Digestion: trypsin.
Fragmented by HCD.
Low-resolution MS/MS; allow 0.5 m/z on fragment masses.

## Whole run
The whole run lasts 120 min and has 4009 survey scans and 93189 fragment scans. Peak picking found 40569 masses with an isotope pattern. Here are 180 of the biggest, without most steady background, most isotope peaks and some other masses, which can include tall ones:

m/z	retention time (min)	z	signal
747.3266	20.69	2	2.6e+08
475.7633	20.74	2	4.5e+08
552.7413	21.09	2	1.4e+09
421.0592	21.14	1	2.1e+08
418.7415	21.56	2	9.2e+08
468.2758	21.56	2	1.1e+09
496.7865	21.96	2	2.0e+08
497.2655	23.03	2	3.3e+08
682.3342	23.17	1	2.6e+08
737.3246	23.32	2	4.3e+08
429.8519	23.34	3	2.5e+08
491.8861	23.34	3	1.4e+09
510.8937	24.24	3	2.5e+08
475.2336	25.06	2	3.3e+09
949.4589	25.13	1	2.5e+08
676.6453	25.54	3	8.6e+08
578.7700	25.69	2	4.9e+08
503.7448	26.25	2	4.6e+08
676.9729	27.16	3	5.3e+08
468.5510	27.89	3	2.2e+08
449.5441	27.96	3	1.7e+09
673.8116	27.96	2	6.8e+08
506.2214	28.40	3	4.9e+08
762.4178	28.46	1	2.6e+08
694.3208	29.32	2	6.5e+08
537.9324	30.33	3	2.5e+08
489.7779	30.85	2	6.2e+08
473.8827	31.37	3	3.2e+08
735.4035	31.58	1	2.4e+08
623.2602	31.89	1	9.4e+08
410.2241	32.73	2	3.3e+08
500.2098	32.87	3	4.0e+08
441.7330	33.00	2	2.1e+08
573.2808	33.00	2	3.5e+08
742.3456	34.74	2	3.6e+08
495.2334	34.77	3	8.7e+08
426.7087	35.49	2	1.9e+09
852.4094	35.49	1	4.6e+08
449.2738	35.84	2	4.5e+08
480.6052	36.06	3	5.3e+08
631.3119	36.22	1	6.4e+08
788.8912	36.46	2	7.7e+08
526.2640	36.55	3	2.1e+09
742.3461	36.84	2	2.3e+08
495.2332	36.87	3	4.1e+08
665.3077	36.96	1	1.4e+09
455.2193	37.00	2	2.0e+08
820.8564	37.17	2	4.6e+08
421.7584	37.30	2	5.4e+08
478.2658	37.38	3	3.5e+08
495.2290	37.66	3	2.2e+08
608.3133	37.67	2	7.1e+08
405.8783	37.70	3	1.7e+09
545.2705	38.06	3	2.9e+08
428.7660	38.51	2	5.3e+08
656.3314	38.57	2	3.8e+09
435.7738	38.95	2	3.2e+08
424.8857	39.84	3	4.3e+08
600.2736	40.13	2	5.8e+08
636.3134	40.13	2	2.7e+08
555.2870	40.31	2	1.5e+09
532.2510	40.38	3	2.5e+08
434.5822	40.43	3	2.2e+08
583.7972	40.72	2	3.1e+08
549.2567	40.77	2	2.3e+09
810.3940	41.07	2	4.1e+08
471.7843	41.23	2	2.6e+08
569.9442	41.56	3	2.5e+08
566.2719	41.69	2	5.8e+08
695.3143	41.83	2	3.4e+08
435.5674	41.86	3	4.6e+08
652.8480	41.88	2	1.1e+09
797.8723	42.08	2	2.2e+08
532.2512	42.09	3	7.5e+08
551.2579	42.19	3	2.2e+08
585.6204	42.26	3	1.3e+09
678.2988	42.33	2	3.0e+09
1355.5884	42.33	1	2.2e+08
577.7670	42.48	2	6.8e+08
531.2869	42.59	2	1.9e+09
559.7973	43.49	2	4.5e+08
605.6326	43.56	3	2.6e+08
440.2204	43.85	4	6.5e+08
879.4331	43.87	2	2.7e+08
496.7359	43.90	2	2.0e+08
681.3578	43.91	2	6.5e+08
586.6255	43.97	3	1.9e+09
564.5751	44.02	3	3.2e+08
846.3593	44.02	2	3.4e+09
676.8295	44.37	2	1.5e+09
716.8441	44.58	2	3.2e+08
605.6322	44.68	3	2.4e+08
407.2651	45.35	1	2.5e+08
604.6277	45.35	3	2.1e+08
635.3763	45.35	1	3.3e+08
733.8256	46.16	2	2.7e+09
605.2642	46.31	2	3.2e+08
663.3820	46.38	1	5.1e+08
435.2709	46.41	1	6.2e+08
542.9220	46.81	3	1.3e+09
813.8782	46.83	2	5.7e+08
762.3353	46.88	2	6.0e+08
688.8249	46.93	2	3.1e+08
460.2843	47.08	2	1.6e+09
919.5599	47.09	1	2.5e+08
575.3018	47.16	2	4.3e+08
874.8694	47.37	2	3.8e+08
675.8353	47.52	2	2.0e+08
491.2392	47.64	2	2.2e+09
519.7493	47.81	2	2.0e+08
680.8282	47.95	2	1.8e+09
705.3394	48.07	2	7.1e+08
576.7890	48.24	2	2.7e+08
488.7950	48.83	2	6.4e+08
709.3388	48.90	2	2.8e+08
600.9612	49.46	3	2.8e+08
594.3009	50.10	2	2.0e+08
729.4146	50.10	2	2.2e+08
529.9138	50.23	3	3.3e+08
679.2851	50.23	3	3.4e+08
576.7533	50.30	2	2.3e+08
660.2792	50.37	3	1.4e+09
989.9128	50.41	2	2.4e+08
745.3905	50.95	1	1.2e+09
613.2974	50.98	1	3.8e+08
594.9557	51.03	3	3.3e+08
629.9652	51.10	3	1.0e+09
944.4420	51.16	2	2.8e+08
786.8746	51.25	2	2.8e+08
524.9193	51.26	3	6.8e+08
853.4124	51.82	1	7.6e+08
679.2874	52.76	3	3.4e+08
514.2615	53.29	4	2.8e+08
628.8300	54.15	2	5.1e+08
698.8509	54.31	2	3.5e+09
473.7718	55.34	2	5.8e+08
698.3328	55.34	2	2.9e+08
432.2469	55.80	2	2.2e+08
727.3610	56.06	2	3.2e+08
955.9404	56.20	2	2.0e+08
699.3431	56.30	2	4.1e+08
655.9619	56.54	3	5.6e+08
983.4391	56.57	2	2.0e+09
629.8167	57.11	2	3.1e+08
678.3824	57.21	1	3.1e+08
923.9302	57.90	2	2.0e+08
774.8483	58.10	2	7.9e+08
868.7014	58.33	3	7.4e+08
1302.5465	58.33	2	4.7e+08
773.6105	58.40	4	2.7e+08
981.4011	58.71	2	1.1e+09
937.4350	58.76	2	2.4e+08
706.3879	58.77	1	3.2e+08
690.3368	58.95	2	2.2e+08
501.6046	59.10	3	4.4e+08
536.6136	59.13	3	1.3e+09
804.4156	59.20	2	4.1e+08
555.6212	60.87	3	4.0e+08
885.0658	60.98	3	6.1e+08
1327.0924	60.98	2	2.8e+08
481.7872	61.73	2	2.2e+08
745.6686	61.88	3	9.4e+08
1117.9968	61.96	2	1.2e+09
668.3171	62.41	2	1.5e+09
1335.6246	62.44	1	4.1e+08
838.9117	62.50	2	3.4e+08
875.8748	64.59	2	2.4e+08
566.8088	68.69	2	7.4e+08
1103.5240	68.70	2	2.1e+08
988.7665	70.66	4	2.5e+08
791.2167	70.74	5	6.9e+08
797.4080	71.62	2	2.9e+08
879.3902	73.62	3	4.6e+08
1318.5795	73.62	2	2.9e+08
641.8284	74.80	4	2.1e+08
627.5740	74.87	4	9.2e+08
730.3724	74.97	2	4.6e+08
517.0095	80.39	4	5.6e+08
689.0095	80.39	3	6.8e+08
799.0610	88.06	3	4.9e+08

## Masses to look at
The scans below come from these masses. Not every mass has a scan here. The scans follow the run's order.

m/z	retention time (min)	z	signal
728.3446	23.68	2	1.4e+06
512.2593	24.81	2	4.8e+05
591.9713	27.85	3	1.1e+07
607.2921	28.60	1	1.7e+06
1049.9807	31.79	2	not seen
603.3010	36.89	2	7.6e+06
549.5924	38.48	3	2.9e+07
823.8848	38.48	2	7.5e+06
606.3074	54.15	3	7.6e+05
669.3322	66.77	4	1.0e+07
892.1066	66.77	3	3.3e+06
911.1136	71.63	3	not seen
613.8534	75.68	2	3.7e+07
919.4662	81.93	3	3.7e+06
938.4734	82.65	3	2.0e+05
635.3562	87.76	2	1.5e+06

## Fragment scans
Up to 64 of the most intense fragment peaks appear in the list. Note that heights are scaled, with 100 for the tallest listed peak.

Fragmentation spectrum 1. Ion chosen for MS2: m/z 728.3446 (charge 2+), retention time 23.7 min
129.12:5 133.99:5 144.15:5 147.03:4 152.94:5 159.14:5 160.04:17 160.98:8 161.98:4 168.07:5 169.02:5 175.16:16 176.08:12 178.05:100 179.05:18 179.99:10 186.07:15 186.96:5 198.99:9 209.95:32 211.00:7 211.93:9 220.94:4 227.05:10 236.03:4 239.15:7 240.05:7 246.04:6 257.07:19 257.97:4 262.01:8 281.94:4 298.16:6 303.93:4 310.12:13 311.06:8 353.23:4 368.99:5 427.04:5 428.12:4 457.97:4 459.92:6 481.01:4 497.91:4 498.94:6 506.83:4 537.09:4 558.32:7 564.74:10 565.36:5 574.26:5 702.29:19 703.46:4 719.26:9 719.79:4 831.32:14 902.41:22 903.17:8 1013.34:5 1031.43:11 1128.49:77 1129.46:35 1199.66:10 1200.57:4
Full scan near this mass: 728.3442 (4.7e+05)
Suggested sequence: QGAAPEAEGAGVQDR [almost certain, 99%]
Ions assigned: [(168.07, "b2-H2O"), (175.16, "y1"), (186.07, "b2"), (239.15, "b3-H2O"), (240.05, "b3-NH3"), (257.07, "b3"), (310.12, "b4-H2O"), (564.74, "y11²⁺"), (574.26, "y5"), (702.29, "y7"), (703.46, "y7 13C"), (719.26, "prec-H2O²⁺"), (831.32, "y8"), (902.41, "y9"), (1013.34, "y10-H2O"), (1031.43, "y10"), (1128.49, "y11"), (1129.46, "y11 13C"), (1199.66, "y12"), (1200.57, "y12 13C")]

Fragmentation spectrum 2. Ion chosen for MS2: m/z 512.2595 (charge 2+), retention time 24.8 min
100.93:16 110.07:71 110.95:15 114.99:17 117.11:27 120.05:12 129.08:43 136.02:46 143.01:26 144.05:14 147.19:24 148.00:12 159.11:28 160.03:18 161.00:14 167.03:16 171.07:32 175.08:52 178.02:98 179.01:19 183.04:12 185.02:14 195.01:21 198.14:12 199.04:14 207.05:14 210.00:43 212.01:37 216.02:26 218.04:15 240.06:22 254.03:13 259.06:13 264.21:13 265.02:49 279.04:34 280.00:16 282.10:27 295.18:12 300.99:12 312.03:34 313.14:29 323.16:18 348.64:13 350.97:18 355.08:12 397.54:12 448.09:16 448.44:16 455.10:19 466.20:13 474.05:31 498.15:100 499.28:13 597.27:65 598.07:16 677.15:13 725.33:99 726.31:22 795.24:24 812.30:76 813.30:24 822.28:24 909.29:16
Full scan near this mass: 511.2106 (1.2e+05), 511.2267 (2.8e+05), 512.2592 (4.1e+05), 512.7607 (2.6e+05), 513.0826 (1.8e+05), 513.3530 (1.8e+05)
Suggested sequence: NPSQVWHR [almost certain, 99%]
Ions assigned: [(110.07, "imm H"), (159.11, "imm W"), (175.08, "y1"), (195.01, "b2-NH3"), (212.01, "b2"), (282.10, "b3-NH3"), (312.03, "y2"), (498.15, "y3"), (499.28, "y3 13C"), (597.27, "y4"), (598.07, "y4 13C"), (725.33, "y5"), (726.31, "y5 13C"), (812.30, "y6"), (813.30, "y6 13C"), (909.29, "y7")]

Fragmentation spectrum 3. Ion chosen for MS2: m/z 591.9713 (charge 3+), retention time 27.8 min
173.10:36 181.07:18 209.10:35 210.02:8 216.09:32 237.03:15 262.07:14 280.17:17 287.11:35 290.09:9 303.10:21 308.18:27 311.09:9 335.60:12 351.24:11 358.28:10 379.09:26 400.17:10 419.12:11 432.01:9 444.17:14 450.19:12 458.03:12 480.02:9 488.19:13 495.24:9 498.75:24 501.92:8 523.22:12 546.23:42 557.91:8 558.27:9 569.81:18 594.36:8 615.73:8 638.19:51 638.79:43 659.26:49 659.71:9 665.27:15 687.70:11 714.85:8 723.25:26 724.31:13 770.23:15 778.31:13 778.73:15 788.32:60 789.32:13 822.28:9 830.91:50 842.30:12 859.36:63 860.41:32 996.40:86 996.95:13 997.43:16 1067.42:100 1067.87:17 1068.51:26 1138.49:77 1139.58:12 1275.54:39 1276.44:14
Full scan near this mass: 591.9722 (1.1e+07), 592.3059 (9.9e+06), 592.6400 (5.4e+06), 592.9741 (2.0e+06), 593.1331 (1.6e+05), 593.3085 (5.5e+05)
Suggested sequence: ISQAVHAAHAEINEAGR [almost certain, 99%]
Ions assigned: [(173.10, "a2"), (303.10, "y3"), (311.09, "b3-H2O"), (400.17, "b4"), (432.01, "y4"), (498.75, "y9²⁺"), (546.23, "y5"), (558.27, "b11²⁺"), (569.81, "y11²⁺"), (638.19, "y12²⁺"), (659.26, "y6"), (687.70, "y13²⁺"), (723.25, "y14²⁺"), (778.31, "b8"), (788.32, "y7"), (789.32, "y7 13C"), (830.91, "y16²⁺"), (842.30, "y8-NH3"), (859.36, "y8"), (860.41, "y8 13C"), (996.40, "y9"), (1067.42, "y10"), (1138.49, "y11"), (1139.58, "y11 13C"), (1275.54, "y12"), (1276.44, "y12 13C")]

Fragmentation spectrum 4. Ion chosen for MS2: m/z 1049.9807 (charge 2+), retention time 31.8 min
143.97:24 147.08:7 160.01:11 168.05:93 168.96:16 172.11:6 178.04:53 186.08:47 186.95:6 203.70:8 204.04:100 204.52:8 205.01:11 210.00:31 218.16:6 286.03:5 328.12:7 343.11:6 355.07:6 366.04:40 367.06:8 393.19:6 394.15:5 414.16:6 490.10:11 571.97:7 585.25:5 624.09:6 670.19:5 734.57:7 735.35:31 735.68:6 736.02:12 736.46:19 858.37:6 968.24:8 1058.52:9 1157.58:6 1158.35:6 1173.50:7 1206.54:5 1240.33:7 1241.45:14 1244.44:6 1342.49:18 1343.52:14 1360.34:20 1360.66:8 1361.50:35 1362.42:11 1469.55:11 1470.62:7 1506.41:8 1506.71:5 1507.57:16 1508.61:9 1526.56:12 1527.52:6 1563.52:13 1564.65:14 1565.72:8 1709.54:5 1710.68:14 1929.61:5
Suggested sequence: GVEASEGPGAADAEESGGPAAAAK [highly likely, 90%]
Ions assigned: [(147.08, "y1"), (218.16, "y2"), (286.03, "b3"), (343.11, "y4-NH3"), (414.16, "y5-NH3"), (585.25, "y7"), (735.35, "y17²⁺"), (858.37, "y10"), (1058.52, "y12"), (1173.50, "y13"), (1241.45, "b14"), (1244.44, "y14"), (1342.49, "a15"), (1469.55, "y17"), (1470.62, "y17 13C"), (1526.56, "y18"), (1527.52, "y18 13C")]

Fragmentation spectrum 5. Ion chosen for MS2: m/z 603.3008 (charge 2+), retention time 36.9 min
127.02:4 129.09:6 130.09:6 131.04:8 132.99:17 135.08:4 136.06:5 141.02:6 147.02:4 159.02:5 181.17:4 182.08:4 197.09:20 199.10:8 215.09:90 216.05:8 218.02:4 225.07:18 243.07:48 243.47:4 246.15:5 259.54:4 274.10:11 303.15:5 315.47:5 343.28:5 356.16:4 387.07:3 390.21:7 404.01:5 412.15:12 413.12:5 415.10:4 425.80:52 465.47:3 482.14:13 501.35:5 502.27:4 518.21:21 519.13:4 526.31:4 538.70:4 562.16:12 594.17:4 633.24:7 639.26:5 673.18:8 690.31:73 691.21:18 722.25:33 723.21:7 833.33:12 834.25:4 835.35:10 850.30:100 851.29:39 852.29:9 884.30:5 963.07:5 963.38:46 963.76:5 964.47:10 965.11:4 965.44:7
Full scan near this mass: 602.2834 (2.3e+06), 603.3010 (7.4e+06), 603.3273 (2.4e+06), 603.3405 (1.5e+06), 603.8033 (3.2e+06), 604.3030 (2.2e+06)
Suggested sequence: ELLC[Carbamidomethyl]GDNTRK [almost certain, 99%]
Ions assigned: [(129.09, "y1-H2O"), (130.09, "y1-NH3"), (147.02, "y1"), (215.09, "a2"), (225.07, "b2-H2O"), (243.07, "b2"), (303.15, "y2"), (356.16, "b3"), (425.80, "y7²⁺"), (482.14, "y8²⁺"), (518.21, "y4"), (519.13, "y4 13C"), (538.70, "y9²⁺"), (633.24, "y5"), (673.18, "y6-NH3"), (690.31, "y6"), (691.21, "y6 13C"), (833.33, "y7-NH3"), (834.25, "y7-NH3 13C"), (850.30, "y7"), (851.29, "y7 13C"), (963.38, "y8")]

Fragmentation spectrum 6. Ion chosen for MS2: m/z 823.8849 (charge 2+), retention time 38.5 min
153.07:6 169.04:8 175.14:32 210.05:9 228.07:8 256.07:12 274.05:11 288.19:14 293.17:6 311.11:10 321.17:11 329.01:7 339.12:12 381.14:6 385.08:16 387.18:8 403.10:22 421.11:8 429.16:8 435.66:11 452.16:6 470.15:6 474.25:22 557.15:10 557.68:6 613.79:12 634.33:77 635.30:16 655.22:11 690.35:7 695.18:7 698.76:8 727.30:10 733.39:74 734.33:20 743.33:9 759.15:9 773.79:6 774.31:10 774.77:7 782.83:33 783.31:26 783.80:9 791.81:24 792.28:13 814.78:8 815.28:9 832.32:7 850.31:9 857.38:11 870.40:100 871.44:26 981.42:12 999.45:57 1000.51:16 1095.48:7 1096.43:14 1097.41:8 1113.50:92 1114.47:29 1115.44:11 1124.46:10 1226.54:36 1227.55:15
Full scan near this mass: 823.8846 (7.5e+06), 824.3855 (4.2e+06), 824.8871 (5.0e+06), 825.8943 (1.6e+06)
Suggested sequence: EGSM[Oxidation]LNEHVC[Carbamidomethyl]SVIR [almost certain, 99%]
Ions assigned: [(169.04, "b2-H2O"), (175.14, "y1"), (256.07, "b3-H2O"), (274.05, "b3"), (288.19, "y2"), (387.18, "y3"), (403.10, "b4-H2O"), (421.11, "b4"), (435.66, "y7²⁺"), (474.25, "y4"), (557.15, "y9²⁺"), (613.79, "y10²⁺"), (634.33, "y5"), (635.30, "y5 13C"), (733.39, "y6"), (734.33, "y6 13C"), (814.78, "prec-H2O²⁺"), (870.40, "y7"), (871.44, "y7 13C"), (981.42, "y8-H2O"), (999.45, "y8"), (1000.51, "y8 13C"), (1095.48, "y9-H2O"), (1096.43, "y9-NH3"), (1097.41, "y9-NH3 13C"), (1113.50, "y9"), (1114.47, "y9 13C"), (1226.54, "y10"), (1227.55, "y10 13C")]

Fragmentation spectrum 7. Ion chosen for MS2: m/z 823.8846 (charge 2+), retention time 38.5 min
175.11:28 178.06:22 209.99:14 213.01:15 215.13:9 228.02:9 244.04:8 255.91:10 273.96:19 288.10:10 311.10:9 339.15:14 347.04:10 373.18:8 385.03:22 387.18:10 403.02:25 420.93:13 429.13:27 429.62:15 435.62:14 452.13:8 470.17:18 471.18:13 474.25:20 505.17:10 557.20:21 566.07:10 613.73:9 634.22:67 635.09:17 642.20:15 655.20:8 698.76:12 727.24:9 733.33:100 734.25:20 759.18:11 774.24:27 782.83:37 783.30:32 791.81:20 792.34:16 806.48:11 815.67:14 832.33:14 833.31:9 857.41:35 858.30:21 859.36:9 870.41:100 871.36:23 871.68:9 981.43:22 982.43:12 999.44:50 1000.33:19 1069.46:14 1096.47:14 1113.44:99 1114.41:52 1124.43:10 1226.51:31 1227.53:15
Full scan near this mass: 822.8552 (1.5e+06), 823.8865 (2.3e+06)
The same precursor as scan 6 and at about the same time. The peaks in common include scan 6's y5, y6, y7, y8, y9, y9²⁺, y10 and y10²⁺.
Suggested sequence: EGSM[Oxidation]LNEHVC[Carbamidomethyl]SVIR [almost certain, 99%]
Ions assigned: [(175.11, "y1"), (273.96, "b3"), (288.10, "y2"), (387.18, "y3"), (403.02, "b4-H2O"), (420.93, "b4"), (474.25, "y4"), (557.20, "y9²⁺"), (613.73, "y10²⁺"), (634.22, "y5"), (635.09, "y5 13C"), (733.33, "y6"), (734.25, "y6 13C"), (759.18, "b7-H2O or y13²⁺"), (870.41, "y7"), (871.36, "y7 13C"), (981.43, "y8-H2O"), (999.44, "y8"), (1000.33, "y8 13C"), (1096.47, "y9-NH3"), (1113.44, "y9"), (1114.41, "y9 13C"), (1226.51, "y10"), (1227.53, "y10 13C")]

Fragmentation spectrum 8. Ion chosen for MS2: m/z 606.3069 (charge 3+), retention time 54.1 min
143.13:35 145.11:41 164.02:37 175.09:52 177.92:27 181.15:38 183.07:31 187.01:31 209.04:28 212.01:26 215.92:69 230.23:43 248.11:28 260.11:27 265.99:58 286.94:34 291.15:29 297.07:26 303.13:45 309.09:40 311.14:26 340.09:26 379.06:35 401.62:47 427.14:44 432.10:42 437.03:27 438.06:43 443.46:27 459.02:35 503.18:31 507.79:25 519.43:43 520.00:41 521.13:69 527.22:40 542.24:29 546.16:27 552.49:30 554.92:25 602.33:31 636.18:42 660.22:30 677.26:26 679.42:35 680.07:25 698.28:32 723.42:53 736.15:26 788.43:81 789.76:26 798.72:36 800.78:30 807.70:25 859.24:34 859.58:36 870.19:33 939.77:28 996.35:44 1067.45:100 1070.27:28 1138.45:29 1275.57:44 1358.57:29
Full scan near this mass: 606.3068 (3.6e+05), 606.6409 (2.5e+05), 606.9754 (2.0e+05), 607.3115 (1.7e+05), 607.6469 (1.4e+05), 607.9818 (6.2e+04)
Compared with scan 3, this peptide measures about 43.01 Da heavier. Recurring here: that scan's y5, y7, y8, y9, y10, y11, y12 and y14²⁺.
Suggested sequence: [Carbamyl]-ISQAVHAAHAEINEAGR [about even, 55%] or something unlisted [about even, 45%]
Ions assigned: [(175.09, "y1"), (303.13, "y3"), (340.09, "b6²⁺"), (432.10, "y4"), (459.02, "y13³⁺"), (542.24, "b5"), (546.16, "y5"), (636.18, "b12²⁺"), (679.42, "b6"), (723.42, "y14²⁺"), (788.43, "y7"), (859.58, "y8"), (996.35, "y9"), (1067.45, "y10"), (1138.45, "y11"), (1275.57, "y12")]

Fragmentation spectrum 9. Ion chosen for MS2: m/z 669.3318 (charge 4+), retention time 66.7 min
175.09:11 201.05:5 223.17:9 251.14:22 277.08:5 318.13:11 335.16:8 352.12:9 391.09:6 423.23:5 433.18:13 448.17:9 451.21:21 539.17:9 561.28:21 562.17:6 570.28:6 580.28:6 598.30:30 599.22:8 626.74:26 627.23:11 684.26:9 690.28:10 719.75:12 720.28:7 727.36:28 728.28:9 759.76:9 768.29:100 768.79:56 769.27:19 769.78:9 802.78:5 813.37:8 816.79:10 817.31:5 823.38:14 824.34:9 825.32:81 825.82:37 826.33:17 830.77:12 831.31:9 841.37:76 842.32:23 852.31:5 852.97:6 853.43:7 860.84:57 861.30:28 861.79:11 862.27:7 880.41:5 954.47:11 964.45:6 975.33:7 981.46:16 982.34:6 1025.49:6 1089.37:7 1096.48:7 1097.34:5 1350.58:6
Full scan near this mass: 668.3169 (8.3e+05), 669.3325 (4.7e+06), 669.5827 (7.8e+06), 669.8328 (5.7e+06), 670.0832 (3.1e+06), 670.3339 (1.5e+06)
Suggested sequence: HLTVFENLANPADRDQYELLC[Carbamidomethyl]R [almost certain, 99%]
Ions assigned: [(175.09, "y1"), (223.17, "a2"), (251.14, "b2"), (318.13, "y2-NH3"), (335.16, "y2"), (352.12, "b3"), (423.23, "a4"), (433.18, "b4-H2O"), (448.17, "y3"), (451.21, "b4"), (561.28, "y4"), (562.17, "y4 13C"), (580.28, "b5-H2O"), (598.30, "b5"), (599.22, "b5 13C"), (626.74, "y9²⁺"), (684.26, "y10²⁺"), (690.28, "y5"), (719.75, "y11²⁺"), (727.36, "b6"), (728.28, "b6 13C"), (768.29, "y12²⁺"), (813.37, "a7"), (823.38, "b7-H2O"), (825.32, "y13²⁺"), (841.37, "b7"), (842.32, "b7 13C"), (853.43, "y6"), (860.84, "y14²⁺"), (954.47, "b8"), (964.45, "y7-NH3"), (981.46, "y7"), (982.34, "y7 13C"), (1025.49, "b9"), (1096.48, "y8"), (1097.34, "y8 13C"), (1350.58, "y10-NH3")]

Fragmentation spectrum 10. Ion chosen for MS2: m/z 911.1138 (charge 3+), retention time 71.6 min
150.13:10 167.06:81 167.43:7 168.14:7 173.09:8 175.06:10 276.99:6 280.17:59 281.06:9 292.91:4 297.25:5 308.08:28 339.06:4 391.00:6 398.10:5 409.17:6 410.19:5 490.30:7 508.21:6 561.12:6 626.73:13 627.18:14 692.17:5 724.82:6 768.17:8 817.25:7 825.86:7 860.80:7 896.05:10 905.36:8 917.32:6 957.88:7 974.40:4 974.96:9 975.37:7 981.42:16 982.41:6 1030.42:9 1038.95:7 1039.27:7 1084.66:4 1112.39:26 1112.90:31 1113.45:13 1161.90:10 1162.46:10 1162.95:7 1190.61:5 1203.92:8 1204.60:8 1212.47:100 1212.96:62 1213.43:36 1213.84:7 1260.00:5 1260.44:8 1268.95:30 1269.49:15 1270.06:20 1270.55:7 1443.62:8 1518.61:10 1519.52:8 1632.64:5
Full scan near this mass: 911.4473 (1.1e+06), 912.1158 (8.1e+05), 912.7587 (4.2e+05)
Relative to scan 9, the neutral mass is about 57.02 Da heavier. Shared peaks include scan 9's y1, y4, y7, y9²⁺ and y14²⁺. Moved by the same mass: that scan's b2 to 308.08, b3 to 409.17, b4 to 508.21.
Suggested sequence: H[Carbamidomethyl]LTVFENLANPADRDQYELLC[Carbamidomethyl]R [more likely than not, 80%] or [Carbamidomethyl]-HLTVFENLANPADRDQYELLC[Carbamidomethyl]R [less likely, 10%]
The doubt is over which residue is modified.
Ions assigned for the first candidate: [(167.06, "a1"), (175.06, "y1"), (280.17, "a2"), (308.08, "b2"), (409.17, "b3"), (490.30, "b4-H2O"), (508.21, "b4"), (561.12, "y4"), (626.73, "y9²⁺"), (860.80, "y14²⁺"), (905.36, "prec-H2O³⁺"), (917.32, "y15²⁺"), (974.96, "y16²⁺"), (981.42, "y7"), (982.41, "y7 13C"), (1030.42, "y17-NH3²⁺ or y17-H2O²⁺"), (1039.27, "y17²⁺"), (1112.90, "y18²⁺"), (1161.90, "y19²⁺"), (1203.92, "y20-H2O²⁺ or y20-NH3²⁺"), (1212.47, "y20²⁺"), (1260.44, "y21-H2O²⁺ or y21-NH3²⁺"), (1268.95, "y21²⁺"), (1518.61, "y12-NH3"), (1519.52, "y12-NH3 13C")]

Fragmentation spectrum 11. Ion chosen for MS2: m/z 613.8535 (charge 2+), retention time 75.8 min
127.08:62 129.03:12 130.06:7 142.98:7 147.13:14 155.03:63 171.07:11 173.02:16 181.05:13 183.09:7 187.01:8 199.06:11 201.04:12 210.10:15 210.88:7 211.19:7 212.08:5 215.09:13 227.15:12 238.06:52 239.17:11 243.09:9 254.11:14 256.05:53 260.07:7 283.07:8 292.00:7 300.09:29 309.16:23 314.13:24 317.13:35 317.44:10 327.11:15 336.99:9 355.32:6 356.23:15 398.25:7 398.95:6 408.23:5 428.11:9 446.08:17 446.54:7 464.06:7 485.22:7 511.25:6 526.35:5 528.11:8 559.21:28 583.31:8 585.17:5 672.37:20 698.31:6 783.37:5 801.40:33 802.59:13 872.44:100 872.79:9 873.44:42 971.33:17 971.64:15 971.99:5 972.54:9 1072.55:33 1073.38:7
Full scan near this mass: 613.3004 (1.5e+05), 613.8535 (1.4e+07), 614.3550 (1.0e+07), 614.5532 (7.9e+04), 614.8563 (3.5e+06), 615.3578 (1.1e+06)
Suggested sequence: GPTVAEILEGLK [almost certain, 99%]
Ions assigned: [(127.08, "a2"), (129.03, "y1-H2O"), (147.13, "y1"), (155.03, "b2"), (238.06, "b3-H2O"), (243.09, "y2-NH3"), (256.05, "b3"), (260.07, "y2"), (300.09, "y3-NH3"), (317.13, "y3"), (327.11, "a4"), (336.99, "y6²⁺ or b4-H2O"), (355.32, "b4"), (398.25, "a5"), (408.23, "b5-H2O"), (446.08, "y4"), (559.21, "y5"), (672.37, "y6"), (783.37, "y7-H2O"), (801.40, "y7"), (802.59, "y7 13C"), (872.44, "y8"), (971.64, "y9"), (1072.55, "y10"), (1073.38, "y10 13C")]

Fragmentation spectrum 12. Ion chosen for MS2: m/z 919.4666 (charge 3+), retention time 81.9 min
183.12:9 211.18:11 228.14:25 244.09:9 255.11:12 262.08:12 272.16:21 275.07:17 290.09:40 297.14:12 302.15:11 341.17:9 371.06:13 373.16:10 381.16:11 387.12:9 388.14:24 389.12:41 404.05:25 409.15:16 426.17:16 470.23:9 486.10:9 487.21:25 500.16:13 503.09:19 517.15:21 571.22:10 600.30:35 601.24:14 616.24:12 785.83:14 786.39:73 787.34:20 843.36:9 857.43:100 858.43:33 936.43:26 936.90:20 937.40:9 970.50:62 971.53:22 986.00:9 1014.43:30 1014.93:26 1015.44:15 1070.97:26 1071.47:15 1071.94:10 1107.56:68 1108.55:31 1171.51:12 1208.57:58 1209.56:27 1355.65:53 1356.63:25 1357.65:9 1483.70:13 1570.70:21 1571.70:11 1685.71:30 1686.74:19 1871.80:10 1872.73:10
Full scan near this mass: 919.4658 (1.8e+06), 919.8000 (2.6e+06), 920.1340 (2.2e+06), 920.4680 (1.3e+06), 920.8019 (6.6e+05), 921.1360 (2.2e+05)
Suggested sequence: LNC[Carbamidomethyl]EVLGVSVDSQFTHLAWINTPR [almost certain, 99%]
Ions assigned: [(228.14, "b2"), (244.09, "y4²⁺"), (255.11, "y2-NH3"), (272.16, "y2"), (371.06, "b3-NH3"), (373.16, "y3"), (388.14, "b3"), (470.23, "y4-NH3"), (487.21, "y4"), (500.16, "b4-NH3"), (517.15, "b4"), (600.30, "y5"), (601.24, "y5 13C"), (616.24, "b5"), (785.83, "y13²⁺"), (786.39, "y6 or b7"), (843.36, "y14²⁺"), (857.43, "y7"), (858.43, "y7 13C"), (936.43, "y16²⁺"), (970.50, "y8"), (971.53, "y8 13C"), (986.00, "y17²⁺ or b18²⁺"), (1014.43, "y18²⁺"), (1070.97, "y19²⁺"), (1071.47, "b10"), (1107.56, "y9"), (1108.55, "y9 13C"), (1208.57, "y10"), (1209.56, "y10 13C"), (1355.65, "y11"), (1356.63, "y11 13C"), (1483.70, "y12"), (1570.70, "y13"), (1571.70, "y13 13C"), (1685.71, "y14"), (1686.74, "y14 13C")]

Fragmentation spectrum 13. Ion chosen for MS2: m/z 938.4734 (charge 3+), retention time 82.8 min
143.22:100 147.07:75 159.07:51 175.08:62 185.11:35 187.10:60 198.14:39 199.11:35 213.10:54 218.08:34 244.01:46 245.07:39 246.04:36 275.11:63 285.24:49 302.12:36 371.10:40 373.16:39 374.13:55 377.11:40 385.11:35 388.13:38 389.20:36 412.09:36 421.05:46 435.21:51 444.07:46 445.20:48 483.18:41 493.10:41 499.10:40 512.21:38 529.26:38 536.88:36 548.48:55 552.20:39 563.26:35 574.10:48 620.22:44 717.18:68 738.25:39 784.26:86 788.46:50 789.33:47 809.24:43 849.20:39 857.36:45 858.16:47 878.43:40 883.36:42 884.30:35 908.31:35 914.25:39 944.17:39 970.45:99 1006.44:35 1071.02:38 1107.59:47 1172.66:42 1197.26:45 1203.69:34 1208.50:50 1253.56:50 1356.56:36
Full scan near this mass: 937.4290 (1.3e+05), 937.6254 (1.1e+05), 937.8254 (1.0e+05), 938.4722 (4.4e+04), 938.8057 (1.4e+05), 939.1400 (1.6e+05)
Suggested sequence: [Carbamidomethyl]-LNC[Carbamidomethyl]EVLGVSVDSQFTHLAWINTPR [about even, 40%] or something unlisted [about even, 60%]
Ions assigned: [(143.22, "a1 or b2²⁺"), (159.07, "imm W"), (175.08, "y1"), (285.24, "b2"), (373.16, "y3"), (445.20, "b3"), (574.10, "b4"), (857.36, "y7"), (970.45, "y8"), (1071.02, "y19²⁺"), (1107.59, "y9"), (1208.50, "y10")]

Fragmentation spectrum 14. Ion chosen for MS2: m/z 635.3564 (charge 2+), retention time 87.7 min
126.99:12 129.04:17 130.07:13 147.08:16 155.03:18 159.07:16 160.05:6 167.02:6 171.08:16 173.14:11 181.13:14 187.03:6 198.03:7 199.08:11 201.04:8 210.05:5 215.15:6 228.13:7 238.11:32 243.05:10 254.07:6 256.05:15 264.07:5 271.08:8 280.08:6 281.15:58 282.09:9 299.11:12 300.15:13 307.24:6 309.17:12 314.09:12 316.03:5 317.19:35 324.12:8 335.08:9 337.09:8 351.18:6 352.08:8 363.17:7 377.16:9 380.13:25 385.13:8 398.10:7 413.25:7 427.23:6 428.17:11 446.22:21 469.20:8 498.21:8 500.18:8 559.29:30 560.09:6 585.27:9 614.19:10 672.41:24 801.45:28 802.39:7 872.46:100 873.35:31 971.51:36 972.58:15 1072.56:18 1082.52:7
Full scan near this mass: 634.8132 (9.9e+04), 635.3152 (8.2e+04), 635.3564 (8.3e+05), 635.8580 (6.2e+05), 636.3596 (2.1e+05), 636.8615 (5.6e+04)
Against scan 11, the neutral mass is about 43.01 Da heavier. Recurring here: that scan's y3, y4, y5, y6, y7, y8, y9 and y10. Shifted by that mass: scan 11's b2 to 198.03, b3 to 299.11, b4 to 398.10.
Suggested sequence: [Carbamyl]-GPTVAEILEGLK [highly likely, 85%] or something unlisted [less likely, 15%]
Ions assigned: [(129.04, "y1-H2O"), (147.08, "y1"), (198.03, "b2"), (243.05, "y2-NH3"), (271.08, "a3"), (281.15, "b3-H2O"), (299.11, "b3"), (300.15, "y3-NH3"), (317.19, "y3"), (380.13, "b4-H2O"), (398.10, "b4"), (428.17, "y4-H2O"), (446.22, "y4"), (469.20, "b5"), (559.29, "y5"), (560.09, "y5 13C"), (585.27, "y11²⁺"), (672.41, "y6"), (801.45, "y7"), (802.39, "y7 13C"), (872.46, "y8"), (873.35, "y8 13C"), (971.51, "y9"), (972.58, "y9 13C"), (1072.56, "y10")]

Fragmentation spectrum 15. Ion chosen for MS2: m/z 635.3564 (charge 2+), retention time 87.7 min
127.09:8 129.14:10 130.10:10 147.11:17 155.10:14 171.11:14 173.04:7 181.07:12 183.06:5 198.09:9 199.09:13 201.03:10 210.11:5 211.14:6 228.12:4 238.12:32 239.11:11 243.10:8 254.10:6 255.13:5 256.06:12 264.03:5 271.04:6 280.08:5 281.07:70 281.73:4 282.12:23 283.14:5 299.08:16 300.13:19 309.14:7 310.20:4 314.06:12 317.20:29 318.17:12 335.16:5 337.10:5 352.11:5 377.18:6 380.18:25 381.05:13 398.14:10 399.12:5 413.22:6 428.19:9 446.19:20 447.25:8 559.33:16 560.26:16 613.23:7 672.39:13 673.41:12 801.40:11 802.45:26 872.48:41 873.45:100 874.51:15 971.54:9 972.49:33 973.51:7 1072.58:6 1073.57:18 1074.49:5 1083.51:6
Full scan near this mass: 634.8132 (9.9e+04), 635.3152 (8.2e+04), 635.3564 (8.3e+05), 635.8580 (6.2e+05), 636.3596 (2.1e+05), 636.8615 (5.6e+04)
The same precursor as scan 14 and at about the same time. The peaks in common include that scan's y3, y4, y5, y6, y7, y8, y9 and y10.
Suggested sequence: [Carbamyl]-GPTVAEILEGLK [more likely than not, 80%] or something unlisted [less likely, 20%]
Ions assigned: [(129.14, "y1-H2O"), (130.10, "y1-NH3"), (147.11, "y1"), (181.07, "b2-NH3"), (198.09, "b2"), (243.10, "y2-NH3"), (271.04, "a3"), (281.07, "b3-H2O"), (299.08, "b3"), (300.13, "y3-NH3"), (317.20, "y3"), (380.18, "b4-H2O"), (398.14, "b4"), (428.19, "y4-H2O"), (446.19, "y4"), (447.25, "y4 13C"), (559.33, "y5"), (672.39, "y6"), (801.40, "y7"), (872.48, "y8"), (971.54, "y9"), (1072.58, "y10")]

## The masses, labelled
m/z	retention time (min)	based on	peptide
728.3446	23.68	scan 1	QGAAPEAEGAGVQDR
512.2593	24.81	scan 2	NPSQVWHR
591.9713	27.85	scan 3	ISQAVHAAHAEINEAGR
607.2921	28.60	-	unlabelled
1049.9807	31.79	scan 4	GVEASEGPGAADAEESGGPAAAAK
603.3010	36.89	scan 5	ELLC[Carbamidomethyl]GDNTRK
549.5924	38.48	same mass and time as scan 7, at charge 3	EGSM[Oxidation]LNEHVC[Carbamidomethyl]SVIR
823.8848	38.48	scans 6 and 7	EGSM[Oxidation]LNEHVC[Carbamidomethyl]SVIR
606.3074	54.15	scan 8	[Carbamyl]-ISQAVHAAHAEINEAGR (uncertain)
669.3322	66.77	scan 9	HLTVFENLANPADRDQYELLC[Carbamidomethyl]R
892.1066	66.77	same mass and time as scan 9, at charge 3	HLTVFENLANPADRDQYELLC[Carbamidomethyl]R
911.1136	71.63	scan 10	H[Carbamidomethyl]LTVFENLANPADRDQYELLC[Carbamidomethyl]R (site uncertain)
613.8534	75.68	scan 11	GPTVAEILEGLK
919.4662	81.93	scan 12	LNC[Carbamidomethyl]EVLGVSVDSQFTHLAWINTPR
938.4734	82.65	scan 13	[Carbamidomethyl]-LNC[Carbamidomethyl]EVLGVSVDSQFTHLAWINTPR (only a guess)
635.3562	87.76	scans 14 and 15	[Carbamyl]-GPTVAEILEGLK